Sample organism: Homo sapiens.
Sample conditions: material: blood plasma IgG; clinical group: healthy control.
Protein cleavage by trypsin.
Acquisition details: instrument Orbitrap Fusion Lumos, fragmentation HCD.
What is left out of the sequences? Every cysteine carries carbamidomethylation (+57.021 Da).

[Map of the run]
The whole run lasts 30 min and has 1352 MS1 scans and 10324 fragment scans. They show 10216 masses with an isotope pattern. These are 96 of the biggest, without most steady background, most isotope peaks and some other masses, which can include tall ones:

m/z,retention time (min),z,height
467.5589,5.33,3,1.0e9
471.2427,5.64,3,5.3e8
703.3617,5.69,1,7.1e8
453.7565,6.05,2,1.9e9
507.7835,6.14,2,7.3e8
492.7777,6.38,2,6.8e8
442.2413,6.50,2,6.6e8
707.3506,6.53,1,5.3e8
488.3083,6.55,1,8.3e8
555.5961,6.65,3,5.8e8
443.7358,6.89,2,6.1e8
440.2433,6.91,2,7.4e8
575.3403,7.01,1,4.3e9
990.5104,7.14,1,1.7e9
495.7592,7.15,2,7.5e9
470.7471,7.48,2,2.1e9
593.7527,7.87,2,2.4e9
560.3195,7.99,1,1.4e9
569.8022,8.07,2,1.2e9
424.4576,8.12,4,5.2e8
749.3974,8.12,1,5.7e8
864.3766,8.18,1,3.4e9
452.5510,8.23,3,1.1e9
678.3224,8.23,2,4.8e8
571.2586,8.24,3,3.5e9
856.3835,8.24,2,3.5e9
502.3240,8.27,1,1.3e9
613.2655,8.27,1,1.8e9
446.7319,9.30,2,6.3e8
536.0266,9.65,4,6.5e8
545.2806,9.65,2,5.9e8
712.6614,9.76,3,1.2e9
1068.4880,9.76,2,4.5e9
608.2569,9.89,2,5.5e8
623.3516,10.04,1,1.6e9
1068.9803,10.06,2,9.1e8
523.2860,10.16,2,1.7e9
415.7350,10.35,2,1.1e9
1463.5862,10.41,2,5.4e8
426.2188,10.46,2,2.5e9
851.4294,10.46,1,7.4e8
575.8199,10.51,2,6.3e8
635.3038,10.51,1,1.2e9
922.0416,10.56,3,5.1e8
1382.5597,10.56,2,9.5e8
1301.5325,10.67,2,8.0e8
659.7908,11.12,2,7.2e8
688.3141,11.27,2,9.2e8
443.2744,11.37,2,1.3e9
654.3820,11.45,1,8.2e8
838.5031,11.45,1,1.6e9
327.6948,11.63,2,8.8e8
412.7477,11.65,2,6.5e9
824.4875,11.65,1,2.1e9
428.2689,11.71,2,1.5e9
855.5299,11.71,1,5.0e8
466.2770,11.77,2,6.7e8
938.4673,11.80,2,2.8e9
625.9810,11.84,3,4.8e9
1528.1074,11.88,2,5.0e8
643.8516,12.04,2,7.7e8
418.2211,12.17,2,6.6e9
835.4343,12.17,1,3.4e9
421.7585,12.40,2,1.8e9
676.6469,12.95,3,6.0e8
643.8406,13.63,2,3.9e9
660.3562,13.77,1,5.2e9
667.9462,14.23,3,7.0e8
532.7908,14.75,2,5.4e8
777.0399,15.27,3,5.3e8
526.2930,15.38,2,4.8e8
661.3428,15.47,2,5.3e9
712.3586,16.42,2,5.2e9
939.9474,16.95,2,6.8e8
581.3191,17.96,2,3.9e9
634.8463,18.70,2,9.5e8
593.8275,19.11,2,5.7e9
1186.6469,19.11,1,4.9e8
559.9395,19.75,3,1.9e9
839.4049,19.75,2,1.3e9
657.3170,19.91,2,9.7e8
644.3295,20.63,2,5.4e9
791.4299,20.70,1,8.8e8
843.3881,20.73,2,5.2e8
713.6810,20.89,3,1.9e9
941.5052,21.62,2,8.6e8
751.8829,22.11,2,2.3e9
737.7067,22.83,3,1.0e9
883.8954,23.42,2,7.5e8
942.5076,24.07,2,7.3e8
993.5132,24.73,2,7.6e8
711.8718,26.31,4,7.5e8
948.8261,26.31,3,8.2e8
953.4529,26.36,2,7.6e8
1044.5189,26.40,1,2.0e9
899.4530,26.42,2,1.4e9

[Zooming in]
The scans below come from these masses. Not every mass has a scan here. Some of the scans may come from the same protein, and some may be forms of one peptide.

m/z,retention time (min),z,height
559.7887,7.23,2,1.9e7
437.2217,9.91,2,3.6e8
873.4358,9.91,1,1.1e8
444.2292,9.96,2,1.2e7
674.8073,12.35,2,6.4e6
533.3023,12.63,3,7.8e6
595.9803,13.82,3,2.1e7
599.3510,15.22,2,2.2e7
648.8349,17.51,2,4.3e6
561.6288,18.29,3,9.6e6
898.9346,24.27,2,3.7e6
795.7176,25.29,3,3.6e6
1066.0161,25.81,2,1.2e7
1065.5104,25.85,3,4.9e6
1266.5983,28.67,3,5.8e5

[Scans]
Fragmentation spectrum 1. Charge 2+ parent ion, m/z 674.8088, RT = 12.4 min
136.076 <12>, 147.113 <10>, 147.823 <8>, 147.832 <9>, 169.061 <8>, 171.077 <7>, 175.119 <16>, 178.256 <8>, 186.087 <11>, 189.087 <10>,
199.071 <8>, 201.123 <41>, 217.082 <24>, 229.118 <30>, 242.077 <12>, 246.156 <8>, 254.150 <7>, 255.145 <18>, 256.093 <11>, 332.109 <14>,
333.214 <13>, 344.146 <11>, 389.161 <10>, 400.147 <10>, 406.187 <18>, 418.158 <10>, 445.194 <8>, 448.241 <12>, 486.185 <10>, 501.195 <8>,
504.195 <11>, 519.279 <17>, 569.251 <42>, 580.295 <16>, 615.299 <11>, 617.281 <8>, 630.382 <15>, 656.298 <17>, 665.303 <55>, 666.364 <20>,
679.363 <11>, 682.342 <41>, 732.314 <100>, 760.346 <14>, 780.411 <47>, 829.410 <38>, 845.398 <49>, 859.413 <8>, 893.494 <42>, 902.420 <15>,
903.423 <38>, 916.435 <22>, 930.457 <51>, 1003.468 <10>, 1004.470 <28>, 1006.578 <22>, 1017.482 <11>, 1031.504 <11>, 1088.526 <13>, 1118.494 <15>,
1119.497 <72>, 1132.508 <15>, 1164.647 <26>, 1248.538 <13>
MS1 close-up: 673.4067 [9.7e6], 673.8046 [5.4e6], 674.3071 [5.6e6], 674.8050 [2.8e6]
Likeliest peptide: SNGGSTYYADSVK - likely
Assigned peaks: {"136.076": "Y immonium", "147.113": "y1", "242.077": "b3-NH3", "333.214": "y3", "448.241": "y4", "519.279": "y5", "682.342": "y6", "845.398": "y7"}

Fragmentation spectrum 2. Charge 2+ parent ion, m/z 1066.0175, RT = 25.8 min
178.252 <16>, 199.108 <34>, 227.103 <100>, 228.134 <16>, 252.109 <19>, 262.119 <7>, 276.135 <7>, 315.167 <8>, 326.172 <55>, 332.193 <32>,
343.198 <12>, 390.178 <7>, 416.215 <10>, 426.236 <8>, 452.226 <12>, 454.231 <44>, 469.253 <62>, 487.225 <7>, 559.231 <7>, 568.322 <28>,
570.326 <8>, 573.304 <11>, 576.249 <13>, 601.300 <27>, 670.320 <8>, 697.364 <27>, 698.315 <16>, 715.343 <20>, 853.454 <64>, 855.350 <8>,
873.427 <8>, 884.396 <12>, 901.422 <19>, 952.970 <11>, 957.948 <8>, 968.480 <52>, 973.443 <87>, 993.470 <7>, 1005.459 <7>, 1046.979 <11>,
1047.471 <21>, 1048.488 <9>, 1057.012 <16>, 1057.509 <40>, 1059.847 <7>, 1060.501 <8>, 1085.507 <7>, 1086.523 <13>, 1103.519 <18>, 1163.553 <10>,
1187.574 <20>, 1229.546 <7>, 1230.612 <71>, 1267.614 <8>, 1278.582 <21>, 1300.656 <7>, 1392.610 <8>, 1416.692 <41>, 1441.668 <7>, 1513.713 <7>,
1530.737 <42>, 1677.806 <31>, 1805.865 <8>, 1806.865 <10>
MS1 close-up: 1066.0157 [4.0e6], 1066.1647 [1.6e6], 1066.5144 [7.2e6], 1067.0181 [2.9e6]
Likeliest peptide: PEVQFNWYVDGVEVHNAK - confident
Assigned peaks: {"199.108": "a2", "227.103": "b2", "228.134": "int(VQ)", "252.109": "int(HN)", "262.119": "int(FN)", "276.135": "int(QF)", "315.167": "y3-NH3", "326.172": "b3", "332.193": "y3", "390.178": "int(QFN)", "426.236": "a4", "452.226": "y4-NH3", "454.231": "b4", "469.253": "y4", "568.322": "y5", "573.304": "a5", "601.300": "b5", "697.364": "y6", "698.315": "b6-NH3", "715.343": "b6", "853.454": "y8", "873.427": "a7", "884.396": "b7-NH3", "901.422": "b7", "952.970": "y16 2+", "968.480": "y9", "1057.012": "p-H2O 2+", "1057.509": "p-NH3 2+", "1163.553": "b9", "1230.612": "y11", "1278.582": "b10", "1416.692": "y12", "1513.713": "y13-NH3", "1530.737": "y13", "1677.806": "y14", "1805.865": "y15", "1806.865": "y15 iso1"}

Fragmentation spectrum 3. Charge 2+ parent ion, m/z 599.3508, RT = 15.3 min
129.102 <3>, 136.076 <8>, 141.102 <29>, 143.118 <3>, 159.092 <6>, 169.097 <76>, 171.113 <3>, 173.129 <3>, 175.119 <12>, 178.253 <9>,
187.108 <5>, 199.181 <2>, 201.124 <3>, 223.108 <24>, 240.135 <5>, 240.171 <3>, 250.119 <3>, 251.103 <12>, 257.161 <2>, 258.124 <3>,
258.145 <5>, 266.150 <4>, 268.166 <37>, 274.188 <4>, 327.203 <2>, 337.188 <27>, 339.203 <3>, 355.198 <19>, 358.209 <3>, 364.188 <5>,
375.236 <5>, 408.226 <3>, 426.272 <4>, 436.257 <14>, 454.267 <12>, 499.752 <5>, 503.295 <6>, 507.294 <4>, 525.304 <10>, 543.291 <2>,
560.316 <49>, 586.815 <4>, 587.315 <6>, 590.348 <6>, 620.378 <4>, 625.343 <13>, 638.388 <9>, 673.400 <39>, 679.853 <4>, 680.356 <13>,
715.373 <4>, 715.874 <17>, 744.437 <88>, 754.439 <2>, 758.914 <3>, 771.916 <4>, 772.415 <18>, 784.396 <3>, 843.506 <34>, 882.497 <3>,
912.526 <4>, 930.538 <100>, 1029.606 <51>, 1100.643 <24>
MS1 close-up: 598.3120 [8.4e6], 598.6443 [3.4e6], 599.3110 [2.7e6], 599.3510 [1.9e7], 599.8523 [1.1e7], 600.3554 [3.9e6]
Likeliest peptide: PAVSVALGQTVR - confident
Assigned peaks: {"141.102": "a2", "143.118": "int(AV-CO)", "169.097": "b2", "171.113": "int(AV)", "173.129": "int(TV-CO)", "175.119": "y1", "187.108": "int(VS)", "201.124": "int(TV)", "240.135": "int(AVS-H2O)", "240.171": "a3", "257.161": "y2-NH3", "258.145": "int(AVS)", "268.166": "b3", "274.188": "y2", "327.203": "a4", "337.188": "b4-H2O", "355.198": "b4", "358.209": "y3-NH3", "375.236": "y3", "426.272": "a5", "436.257": "b5-H2O", "454.267": "b5", "503.295": "y4", "507.294": "b6-H2O", "525.304": "b6", "543.291": "y5-NH3", "560.316": "y5", "590.348": "p-H2O 2+", "620.378": "b7-H2O", "638.388": "b7", "673.400": "y6", "744.437": "y7", "843.506": "y8", "912.526": "y9-H2O", "930.538": "y9", "1029.606": "y10", "1100.643": "y11"}

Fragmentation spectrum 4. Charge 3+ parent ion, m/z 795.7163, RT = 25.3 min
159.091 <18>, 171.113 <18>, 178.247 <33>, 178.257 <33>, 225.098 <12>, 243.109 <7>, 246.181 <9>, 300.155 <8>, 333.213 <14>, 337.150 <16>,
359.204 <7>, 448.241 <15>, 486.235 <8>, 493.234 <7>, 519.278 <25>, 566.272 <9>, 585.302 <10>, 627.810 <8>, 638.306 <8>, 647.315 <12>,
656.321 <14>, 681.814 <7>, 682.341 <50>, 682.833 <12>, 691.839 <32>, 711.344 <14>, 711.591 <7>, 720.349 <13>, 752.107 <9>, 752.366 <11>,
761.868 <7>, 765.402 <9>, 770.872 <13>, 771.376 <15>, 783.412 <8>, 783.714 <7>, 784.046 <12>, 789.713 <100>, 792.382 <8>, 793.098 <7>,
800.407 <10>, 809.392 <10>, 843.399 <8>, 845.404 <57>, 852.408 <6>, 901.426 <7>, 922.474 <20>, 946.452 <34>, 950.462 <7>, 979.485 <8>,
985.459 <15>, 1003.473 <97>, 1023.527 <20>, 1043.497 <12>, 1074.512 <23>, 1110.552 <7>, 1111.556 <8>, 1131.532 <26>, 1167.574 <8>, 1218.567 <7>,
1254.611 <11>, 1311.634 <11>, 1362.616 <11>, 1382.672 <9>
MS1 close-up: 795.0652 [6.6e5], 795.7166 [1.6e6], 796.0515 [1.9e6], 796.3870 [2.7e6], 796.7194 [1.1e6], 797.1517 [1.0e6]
Likeliest peptide: GLEWVSVIYSCGSTYYADSVK picked at isotope +1 - probable
Assigned peaks: {"159.091": "W immonium", "171.113": "b2", "246.181": "y2", "300.155": "b3", "333.213": "y3", "448.241": "y4", "486.235": "b4", "519.278": "y5", "585.302": "b5", "682.341": "y6", "845.404": "y7", "946.452": "y8"}

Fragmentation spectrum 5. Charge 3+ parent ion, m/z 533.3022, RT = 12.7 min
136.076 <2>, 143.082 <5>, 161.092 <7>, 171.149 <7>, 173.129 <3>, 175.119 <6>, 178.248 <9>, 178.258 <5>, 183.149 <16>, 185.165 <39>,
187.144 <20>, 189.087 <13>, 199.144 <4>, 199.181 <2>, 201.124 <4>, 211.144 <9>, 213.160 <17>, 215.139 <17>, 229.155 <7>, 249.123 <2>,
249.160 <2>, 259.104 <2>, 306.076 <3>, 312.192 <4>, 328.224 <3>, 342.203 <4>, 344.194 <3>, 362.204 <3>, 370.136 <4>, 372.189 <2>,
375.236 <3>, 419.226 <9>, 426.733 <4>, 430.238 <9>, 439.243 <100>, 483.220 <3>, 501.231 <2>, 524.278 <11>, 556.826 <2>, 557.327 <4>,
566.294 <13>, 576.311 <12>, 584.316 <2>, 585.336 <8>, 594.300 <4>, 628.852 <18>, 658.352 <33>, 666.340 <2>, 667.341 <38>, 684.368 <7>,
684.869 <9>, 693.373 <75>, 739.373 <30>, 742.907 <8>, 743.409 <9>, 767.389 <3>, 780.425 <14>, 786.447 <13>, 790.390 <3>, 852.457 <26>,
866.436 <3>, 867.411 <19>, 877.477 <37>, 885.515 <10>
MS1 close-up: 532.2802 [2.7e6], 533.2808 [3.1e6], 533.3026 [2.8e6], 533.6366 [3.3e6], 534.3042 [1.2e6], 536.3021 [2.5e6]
Likeliest peptide: unknown

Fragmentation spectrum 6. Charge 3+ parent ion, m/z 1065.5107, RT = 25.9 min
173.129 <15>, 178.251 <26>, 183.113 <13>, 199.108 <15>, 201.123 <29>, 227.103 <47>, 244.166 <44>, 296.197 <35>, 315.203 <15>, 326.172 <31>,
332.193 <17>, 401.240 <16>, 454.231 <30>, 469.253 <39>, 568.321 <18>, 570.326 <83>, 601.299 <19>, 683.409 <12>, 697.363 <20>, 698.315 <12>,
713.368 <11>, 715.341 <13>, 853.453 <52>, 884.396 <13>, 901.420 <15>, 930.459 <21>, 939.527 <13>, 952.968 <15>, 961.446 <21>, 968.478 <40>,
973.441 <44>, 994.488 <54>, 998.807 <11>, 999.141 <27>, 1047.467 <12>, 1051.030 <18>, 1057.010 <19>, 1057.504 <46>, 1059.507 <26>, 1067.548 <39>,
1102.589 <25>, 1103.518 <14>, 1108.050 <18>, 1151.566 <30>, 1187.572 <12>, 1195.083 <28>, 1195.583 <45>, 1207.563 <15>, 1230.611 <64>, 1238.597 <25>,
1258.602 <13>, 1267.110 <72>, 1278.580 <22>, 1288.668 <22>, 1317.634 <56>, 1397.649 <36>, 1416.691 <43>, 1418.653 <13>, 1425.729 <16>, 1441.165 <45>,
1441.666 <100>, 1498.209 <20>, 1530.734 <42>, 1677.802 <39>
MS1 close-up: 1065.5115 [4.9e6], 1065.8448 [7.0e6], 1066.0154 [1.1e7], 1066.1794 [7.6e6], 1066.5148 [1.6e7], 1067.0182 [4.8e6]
Likeliest peptide: VTISCTGSSSNIGAGYDVHWYQQLPGTAPK - confident
Assigned peaks: {"173.129": "a2", "183.113": "b2-H2O", "201.123": "b2", "244.166": "y2", "296.197": "b3-H2O", "315.203": "y3", "401.240": "b4", "570.326": "y6", "683.409": "y7", "713.368": "y12 2+", "930.459": "y16 2+", "939.527": "y9", "994.488": "y18 2+", "998.807": "y28 3+", "999.141": "y28 3+ iso1", "1051.030": "y19 2+", "1059.507": "p-H2O 3+", "1102.589": "y10", "1108.050": "y20 2+", "1151.566": "y21 2+", "1195.083": "y22 2+", "1195.583": "y22 2+ iso1", "1207.563": "b12", "1238.597": "y23 2+", "1258.602": "y24-NH3 2+", "1267.110": "y24 2+", "1288.668": "y11", "1317.634": "y25 2+", "1397.649": "y26 2+", "1425.729": "y12", "1441.165": "y27 2+", "1441.666": "y27 2+ iso1"}

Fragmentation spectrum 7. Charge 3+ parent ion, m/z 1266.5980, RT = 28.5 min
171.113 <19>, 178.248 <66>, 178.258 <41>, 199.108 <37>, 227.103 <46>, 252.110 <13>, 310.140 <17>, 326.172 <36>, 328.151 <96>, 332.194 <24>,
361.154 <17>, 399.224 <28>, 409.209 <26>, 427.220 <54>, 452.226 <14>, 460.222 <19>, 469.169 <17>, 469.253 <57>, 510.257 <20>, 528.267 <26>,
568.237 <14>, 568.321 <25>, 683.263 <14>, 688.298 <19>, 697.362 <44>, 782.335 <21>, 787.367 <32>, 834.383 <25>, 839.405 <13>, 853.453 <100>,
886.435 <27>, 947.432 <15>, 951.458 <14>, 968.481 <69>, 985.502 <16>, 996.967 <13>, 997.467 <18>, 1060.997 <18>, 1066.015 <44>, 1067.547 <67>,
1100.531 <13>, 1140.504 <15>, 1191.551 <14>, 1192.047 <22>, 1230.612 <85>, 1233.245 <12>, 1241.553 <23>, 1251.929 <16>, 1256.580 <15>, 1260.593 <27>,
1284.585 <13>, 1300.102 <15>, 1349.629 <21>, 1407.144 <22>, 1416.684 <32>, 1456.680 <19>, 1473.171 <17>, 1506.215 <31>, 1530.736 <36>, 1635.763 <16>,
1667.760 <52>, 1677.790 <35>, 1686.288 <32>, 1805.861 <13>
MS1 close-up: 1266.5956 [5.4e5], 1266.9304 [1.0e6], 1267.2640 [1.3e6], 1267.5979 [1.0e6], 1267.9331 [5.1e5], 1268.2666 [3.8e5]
Relative to scan 2, the neutral mass is about 1666.75 Da heavier. The peaks in common include that scan's y6, y8, y9, y11, y12, y13, y14 and y15.
Likeliest peptide: TPEVTCVVVDVSHEDPEVQFNWYVDGVEVHNAK - confident
Assigned peaks: {"171.113": "a2", "199.108": "b2", "227.103": "int(PE)", "252.110": "int(HN)", "310.140": "b3-H2O", "326.172": "int(PEV)", "328.151": "b3", "332.194": "y3", "361.154": "int(VTC)", "399.224": "a4", "409.209": "b4-H2O", "427.220": "b4", "452.226": "y4-NH3", "460.222": "int(VTCV)", "469.169": "int(SHED)", "469.253": "y4", "510.257": "b5-H2O", "528.267": "b5", "568.321": "y5", "688.298": "b6", "697.362": "y6", "787.367": "b7", "834.383": "b15 2+", "839.405": "y14 2+", "853.453": "y8", "886.435": "b8", "947.432": "b17 2+", "951.458": "y9-NH3", "968.481": "y9", "985.502": "b9", "996.967": "b18 2+", "997.467": "b18 2+ iso1", "1060.997": "b19 2+", "1066.015": "y18 2+", "1067.547": "y10", "1100.531": "b10", "1191.551": "b21 2+", "1192.047": "b21 2+ iso1", "1230.612": "y11", "1256.580": "y21 2+", "1260.593": "p-H2O 3+", "1284.585": "b22 2+", "1300.102": "y22 2+", "1349.629": "y23 2+", "1407.144": "y24 2+", "1416.684": "y12", "1456.680": "y25 2+", "1473.171": "b25 2+", "1506.215": "y26 2+", "1530.736": "y13", "1635.763": "y28 2+", "1667.760": "b15", "1677.790": "y14", "1686.288": "y29 2+", "1805.861": "y15"}

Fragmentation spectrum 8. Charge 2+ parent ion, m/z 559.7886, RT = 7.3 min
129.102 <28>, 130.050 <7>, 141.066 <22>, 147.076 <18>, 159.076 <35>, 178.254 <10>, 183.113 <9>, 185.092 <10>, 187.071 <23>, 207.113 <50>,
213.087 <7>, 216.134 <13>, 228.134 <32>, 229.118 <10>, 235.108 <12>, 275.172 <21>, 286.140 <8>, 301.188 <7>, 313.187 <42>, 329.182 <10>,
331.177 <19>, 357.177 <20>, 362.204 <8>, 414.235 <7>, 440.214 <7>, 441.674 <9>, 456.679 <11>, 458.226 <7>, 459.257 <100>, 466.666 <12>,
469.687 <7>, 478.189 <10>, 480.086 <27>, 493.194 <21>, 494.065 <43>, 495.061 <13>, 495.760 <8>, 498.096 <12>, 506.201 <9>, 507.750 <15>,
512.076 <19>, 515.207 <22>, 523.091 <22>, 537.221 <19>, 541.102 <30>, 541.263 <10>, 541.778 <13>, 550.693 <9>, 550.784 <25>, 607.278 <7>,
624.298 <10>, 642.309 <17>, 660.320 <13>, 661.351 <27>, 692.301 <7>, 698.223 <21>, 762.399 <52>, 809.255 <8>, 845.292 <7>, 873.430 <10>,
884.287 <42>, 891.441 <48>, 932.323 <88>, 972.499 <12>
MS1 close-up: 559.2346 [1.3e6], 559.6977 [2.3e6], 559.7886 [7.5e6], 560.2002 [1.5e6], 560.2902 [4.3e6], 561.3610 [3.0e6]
Likeliest peptide: AGVETTTPSKQ - confident
Assigned peaks: {"130.050": "y1-NH3", "147.076": "y1", "228.134": "b3", "275.172": "y2", "286.140": "int(GVE)", "313.187": "int(PSK)", "329.182": "a4", "331.177": "y6 2+", "357.177": "b4", "362.204": "y3", "414.235": "int(TPSK)", "440.214": "b5-H2O", "458.226": "b5", "459.257": "y4", "495.760": "y9 2+", "541.263": "b6-H2O", "550.784": "p-H2O 2+", "642.309": "b7-H2O", "660.320": "b7", "661.351": "y6", "762.399": "y7", "873.430": "y8-H2O", "891.441": "y8", "972.499": "b10"}

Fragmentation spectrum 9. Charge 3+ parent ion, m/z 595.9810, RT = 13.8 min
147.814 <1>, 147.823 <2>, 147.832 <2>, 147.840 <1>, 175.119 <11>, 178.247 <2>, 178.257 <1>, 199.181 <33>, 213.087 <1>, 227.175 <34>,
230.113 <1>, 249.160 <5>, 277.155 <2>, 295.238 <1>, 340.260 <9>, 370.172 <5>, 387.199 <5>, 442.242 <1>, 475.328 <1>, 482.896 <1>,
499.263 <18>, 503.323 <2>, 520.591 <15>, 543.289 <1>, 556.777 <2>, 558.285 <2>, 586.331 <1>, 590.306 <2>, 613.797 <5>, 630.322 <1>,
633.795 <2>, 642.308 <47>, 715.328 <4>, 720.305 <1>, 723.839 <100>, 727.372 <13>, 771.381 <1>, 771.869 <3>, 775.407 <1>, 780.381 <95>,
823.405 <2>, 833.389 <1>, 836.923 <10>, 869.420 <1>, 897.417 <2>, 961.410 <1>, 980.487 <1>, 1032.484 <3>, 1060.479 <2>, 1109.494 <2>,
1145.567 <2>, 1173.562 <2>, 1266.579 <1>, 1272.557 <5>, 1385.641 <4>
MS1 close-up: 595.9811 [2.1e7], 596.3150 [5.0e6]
Likeliest peptide: LLIYGNS(fo)NRPSGVPDR - probable
Assigned peaks: {"175.119": "y1", "199.181": "a2", "213.087": "int(PD)", "227.175": "b2", "249.160": "int(IY-CO)", "277.155": "int(IY)", "340.260": "b3", "370.172": "y3-NH3", "387.199": "y3", "442.242": "y8 2+", "475.328": "a4", "482.896": "y13 3+", "499.263": "y9 2+", "503.323": "b4", "520.591": "y14 3+", "543.289": "y5", "556.777": "y10 2+", "558.285": "y15 3+", "590.306": "p-NH3 3+", "613.797": "y11 2+", "630.322": "y6", "633.795": "y12-NH3 2+", "642.308": "y12 2+", "715.328": "y13-NH3 2+", "723.839": "y13 2+", "727.372": "y7", "771.381": "y14-H2O 2+", "771.869": "y14-NH3 2+", "780.381": "y14 2+", "836.923": "y15 2+", "980.487": "y9-NH3", "1266.579": "y12-NH3"}

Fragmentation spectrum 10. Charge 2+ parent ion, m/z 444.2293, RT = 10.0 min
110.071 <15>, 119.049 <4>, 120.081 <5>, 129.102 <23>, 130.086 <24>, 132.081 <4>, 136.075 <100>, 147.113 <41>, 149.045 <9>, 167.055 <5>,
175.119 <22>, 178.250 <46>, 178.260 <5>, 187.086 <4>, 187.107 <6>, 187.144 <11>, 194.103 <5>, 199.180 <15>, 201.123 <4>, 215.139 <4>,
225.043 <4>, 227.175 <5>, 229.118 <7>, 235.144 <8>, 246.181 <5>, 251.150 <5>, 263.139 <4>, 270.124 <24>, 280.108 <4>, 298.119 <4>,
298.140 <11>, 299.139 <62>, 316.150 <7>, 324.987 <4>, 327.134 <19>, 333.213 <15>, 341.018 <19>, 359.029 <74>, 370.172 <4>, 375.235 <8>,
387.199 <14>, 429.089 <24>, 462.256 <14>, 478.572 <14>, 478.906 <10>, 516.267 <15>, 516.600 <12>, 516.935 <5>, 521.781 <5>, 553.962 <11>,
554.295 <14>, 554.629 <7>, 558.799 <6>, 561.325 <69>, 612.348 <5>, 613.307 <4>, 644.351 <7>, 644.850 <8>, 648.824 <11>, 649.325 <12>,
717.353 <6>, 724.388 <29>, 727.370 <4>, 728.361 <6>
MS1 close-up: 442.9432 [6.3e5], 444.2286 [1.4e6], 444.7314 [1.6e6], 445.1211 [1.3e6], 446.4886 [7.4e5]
Likeliest peptide: no confident match

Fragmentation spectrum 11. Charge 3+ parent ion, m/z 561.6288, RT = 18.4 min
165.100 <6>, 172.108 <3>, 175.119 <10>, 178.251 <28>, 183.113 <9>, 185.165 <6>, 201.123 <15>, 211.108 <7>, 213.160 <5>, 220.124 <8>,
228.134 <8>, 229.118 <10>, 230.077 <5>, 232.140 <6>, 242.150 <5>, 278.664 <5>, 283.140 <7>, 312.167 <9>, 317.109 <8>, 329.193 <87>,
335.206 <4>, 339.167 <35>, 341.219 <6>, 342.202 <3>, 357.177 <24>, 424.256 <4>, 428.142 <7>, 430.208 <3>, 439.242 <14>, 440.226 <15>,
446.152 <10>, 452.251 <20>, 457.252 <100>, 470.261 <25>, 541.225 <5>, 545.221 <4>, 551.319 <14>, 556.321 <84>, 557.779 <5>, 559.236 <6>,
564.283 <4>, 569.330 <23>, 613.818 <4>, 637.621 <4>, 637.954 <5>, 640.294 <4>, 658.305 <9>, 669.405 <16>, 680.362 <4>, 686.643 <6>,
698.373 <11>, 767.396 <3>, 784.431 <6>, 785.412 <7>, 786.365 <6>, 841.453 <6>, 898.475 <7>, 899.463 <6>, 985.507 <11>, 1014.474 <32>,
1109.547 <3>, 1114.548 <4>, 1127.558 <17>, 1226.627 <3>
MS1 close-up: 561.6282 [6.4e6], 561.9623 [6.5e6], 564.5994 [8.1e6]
Likeliest peptide: EVKLEES(fo)GGGLVQPGR - unlikely
Assigned peaks: {"165.100": "y3 2+", "175.119": "y1", "185.165": "int(LV-CO)", "201.123": "a2", "211.108": "b2-H2O", "213.160": "int(LV)", "228.134": "int(VQ)", "229.118": "b2", "230.077": "int(S(fo)GG)", "232.140": "y2", "278.664": "y5 2+", "283.140": "int(QPG)", "312.167": "y3-NH3", "329.193": "y3", "335.206": "y6 2+", "341.219": "int(LVQ)", "439.242": "y4-H2O", "440.226": "y4-NH3", "457.252": "y4", "556.321": "y5", "564.283": "b11 2+", "613.818": "b12 2+", "669.405": "y6", "1014.474": "b10", "1109.547": "b11-H2O", "1127.558": "b11", "1226.627": "b12"}

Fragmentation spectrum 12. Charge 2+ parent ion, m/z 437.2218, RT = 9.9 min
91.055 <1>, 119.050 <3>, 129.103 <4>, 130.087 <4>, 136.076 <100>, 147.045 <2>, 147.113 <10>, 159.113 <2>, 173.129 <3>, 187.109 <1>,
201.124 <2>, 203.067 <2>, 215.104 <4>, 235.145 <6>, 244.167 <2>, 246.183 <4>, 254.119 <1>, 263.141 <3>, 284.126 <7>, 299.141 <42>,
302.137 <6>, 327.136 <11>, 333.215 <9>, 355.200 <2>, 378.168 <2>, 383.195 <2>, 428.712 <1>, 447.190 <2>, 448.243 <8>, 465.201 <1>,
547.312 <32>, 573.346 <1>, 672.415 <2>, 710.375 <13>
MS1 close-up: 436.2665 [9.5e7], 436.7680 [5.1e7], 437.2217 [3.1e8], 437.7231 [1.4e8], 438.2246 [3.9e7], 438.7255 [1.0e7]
Likeliest peptide: YYVDSVK - confident
Assigned peaks: {"129.103": "y1-H2O", "130.087": "y1-NH3", "136.076": "Y immonium", "147.113": "y1", "159.113": "int(SV-CO)", "187.109": "int(SV)", "203.067": "int(DS)", "215.104": "int(VD)", "235.145": "int(YV-CO)", "246.183": "y2", "263.141": "int(YV)", "284.126": "int(VDS-H2O)", "299.141": "a2", "302.137": "int(VDS)", "327.136": "b2", "333.215": "y3", "378.168": "int(YVD)", "428.712": "p-NH3 2+", "448.243": "y4", "465.201": "int(YVDS)", "547.312": "y5", "710.375": "y6"}

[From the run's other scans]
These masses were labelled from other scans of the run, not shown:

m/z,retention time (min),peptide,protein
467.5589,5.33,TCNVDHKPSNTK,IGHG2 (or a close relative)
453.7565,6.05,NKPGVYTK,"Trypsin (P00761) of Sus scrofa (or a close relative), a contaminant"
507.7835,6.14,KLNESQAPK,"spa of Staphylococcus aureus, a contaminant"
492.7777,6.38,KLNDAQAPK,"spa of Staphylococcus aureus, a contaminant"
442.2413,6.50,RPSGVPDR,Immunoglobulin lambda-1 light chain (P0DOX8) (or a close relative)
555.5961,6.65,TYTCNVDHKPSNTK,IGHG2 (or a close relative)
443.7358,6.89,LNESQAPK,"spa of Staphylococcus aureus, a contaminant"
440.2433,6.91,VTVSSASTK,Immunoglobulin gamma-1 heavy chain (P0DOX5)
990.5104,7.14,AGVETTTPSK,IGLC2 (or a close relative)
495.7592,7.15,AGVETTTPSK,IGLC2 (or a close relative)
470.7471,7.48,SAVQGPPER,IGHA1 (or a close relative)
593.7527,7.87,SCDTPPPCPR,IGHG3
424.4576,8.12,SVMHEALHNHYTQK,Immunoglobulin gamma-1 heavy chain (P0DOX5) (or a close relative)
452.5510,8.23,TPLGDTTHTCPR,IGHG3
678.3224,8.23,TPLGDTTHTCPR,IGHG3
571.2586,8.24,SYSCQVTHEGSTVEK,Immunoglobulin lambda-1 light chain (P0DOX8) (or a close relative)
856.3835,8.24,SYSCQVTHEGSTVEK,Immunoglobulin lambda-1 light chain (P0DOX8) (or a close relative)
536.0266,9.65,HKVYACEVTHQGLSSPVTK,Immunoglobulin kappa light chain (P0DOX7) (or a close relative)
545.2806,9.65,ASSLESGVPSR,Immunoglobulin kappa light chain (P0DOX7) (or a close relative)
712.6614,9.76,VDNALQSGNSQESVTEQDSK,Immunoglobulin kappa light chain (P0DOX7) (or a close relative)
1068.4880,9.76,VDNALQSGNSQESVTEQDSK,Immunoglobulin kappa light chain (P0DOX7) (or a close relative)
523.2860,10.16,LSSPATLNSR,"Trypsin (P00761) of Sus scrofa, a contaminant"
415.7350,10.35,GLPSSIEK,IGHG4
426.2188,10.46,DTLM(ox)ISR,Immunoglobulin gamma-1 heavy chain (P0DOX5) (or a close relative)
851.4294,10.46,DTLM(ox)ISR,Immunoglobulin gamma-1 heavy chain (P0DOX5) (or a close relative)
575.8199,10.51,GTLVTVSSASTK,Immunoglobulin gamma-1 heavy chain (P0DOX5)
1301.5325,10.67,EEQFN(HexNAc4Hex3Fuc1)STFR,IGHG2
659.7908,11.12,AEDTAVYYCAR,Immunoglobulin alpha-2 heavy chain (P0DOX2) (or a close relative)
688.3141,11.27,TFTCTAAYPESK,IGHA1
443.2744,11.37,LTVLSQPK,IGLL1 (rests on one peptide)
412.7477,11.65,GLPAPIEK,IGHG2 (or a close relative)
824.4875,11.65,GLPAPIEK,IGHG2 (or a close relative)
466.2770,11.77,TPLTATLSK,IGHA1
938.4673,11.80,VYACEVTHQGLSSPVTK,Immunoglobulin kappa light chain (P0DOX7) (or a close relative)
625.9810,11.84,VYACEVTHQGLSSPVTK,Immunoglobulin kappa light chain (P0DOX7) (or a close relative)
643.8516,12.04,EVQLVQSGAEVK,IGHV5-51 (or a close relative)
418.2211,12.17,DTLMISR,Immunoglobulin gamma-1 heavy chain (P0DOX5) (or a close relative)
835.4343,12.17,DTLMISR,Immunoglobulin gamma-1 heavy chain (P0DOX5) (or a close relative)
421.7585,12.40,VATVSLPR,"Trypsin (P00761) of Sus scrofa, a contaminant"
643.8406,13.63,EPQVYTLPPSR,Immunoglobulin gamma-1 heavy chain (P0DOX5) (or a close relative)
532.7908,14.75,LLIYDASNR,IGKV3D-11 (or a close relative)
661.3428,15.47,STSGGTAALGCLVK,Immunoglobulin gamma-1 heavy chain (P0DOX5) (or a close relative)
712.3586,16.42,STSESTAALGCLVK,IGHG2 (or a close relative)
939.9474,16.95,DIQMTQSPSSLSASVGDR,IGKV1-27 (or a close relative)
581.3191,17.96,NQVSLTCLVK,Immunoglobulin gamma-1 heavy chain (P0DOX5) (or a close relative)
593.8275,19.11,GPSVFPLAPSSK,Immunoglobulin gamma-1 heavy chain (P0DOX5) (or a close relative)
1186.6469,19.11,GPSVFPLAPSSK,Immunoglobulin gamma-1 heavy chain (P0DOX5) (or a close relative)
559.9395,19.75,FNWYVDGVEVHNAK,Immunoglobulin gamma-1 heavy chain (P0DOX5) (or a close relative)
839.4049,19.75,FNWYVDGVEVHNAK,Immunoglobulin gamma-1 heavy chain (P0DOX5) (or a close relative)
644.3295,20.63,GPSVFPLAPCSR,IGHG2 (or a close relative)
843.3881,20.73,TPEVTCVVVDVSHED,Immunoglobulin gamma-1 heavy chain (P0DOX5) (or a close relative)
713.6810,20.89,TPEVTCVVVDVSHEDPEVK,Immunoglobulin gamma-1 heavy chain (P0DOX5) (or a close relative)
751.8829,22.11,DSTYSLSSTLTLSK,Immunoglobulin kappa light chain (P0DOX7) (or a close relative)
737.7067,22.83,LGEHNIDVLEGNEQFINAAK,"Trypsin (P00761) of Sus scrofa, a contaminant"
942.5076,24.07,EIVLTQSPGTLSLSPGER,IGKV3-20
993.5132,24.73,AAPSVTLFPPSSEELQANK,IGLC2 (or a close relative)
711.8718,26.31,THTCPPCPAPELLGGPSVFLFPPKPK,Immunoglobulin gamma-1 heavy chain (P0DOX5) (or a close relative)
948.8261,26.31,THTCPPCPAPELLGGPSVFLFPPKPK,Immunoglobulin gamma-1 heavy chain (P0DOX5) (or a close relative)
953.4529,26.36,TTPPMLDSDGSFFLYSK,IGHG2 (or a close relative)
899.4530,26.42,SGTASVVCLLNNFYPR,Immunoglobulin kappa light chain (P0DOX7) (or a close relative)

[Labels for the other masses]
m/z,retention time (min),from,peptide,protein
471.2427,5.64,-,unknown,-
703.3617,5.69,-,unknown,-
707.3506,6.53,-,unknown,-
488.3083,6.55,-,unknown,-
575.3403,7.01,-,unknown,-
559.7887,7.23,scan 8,AGVETTTPSKQ,IGLC2 (or a close relative)
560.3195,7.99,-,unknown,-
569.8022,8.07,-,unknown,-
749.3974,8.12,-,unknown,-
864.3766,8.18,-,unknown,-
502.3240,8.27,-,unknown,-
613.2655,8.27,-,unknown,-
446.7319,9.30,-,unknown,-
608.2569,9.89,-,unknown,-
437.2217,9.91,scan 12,YYVDSVK,IGHV3-7
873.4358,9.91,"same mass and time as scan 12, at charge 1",YYVDSVK,IGHV3-7
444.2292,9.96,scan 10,unknown,-
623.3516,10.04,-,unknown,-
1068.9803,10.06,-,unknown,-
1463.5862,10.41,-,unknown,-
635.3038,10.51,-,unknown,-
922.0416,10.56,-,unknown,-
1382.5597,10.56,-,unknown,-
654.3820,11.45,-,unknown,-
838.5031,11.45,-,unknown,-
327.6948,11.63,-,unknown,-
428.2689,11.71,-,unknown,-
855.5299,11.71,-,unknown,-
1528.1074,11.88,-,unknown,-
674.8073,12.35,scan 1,SNGGSTYYADSVK (uncertain),"IGHV3-64D (or a close relative), if the peptide is right"
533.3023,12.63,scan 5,unknown,-
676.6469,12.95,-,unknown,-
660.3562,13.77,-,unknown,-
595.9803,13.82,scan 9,LLIYGNS(fo)NRPSGVPDR,IGLV1-40
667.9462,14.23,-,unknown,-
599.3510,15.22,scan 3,PAVSVALGQTVR,IGLV3-19
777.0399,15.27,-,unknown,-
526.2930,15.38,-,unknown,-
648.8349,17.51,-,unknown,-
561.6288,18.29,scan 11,EVKLEES(fo)GGGLVQPGR (only a guess),-
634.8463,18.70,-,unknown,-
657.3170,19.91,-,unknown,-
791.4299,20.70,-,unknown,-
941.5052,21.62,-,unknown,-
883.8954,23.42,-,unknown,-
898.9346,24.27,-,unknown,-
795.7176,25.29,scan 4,GLEWVSVIYSCGSTYYADSVK picked at isotope +1,-
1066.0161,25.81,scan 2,PEVQFNWYVDGVEVHNAK,IGHG2 (or a close relative)
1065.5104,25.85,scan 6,VTISCTGSSSNIGAGYDVHWYQQLPGTAPK,IGLV1-40
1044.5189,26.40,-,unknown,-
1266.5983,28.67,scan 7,TPEVTCVVVDVSHEDPEVQFNWYVDGVEVHNAK,IGHG2

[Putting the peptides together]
- Scans 2 and 7: 2 peptides of Immunoglobulin heavy constant gamma 2 (IGHG2, P01859). These scans cover residues 135-167 of its 395 residues. 1 of the peptides could also come from a close relative.
- Scans 6 and 9: 2 peptides of Immunoglobulin lambda variable 1-40 (IGLV1-40, P01703). These scans cover residues 37-82 of its 118 residues.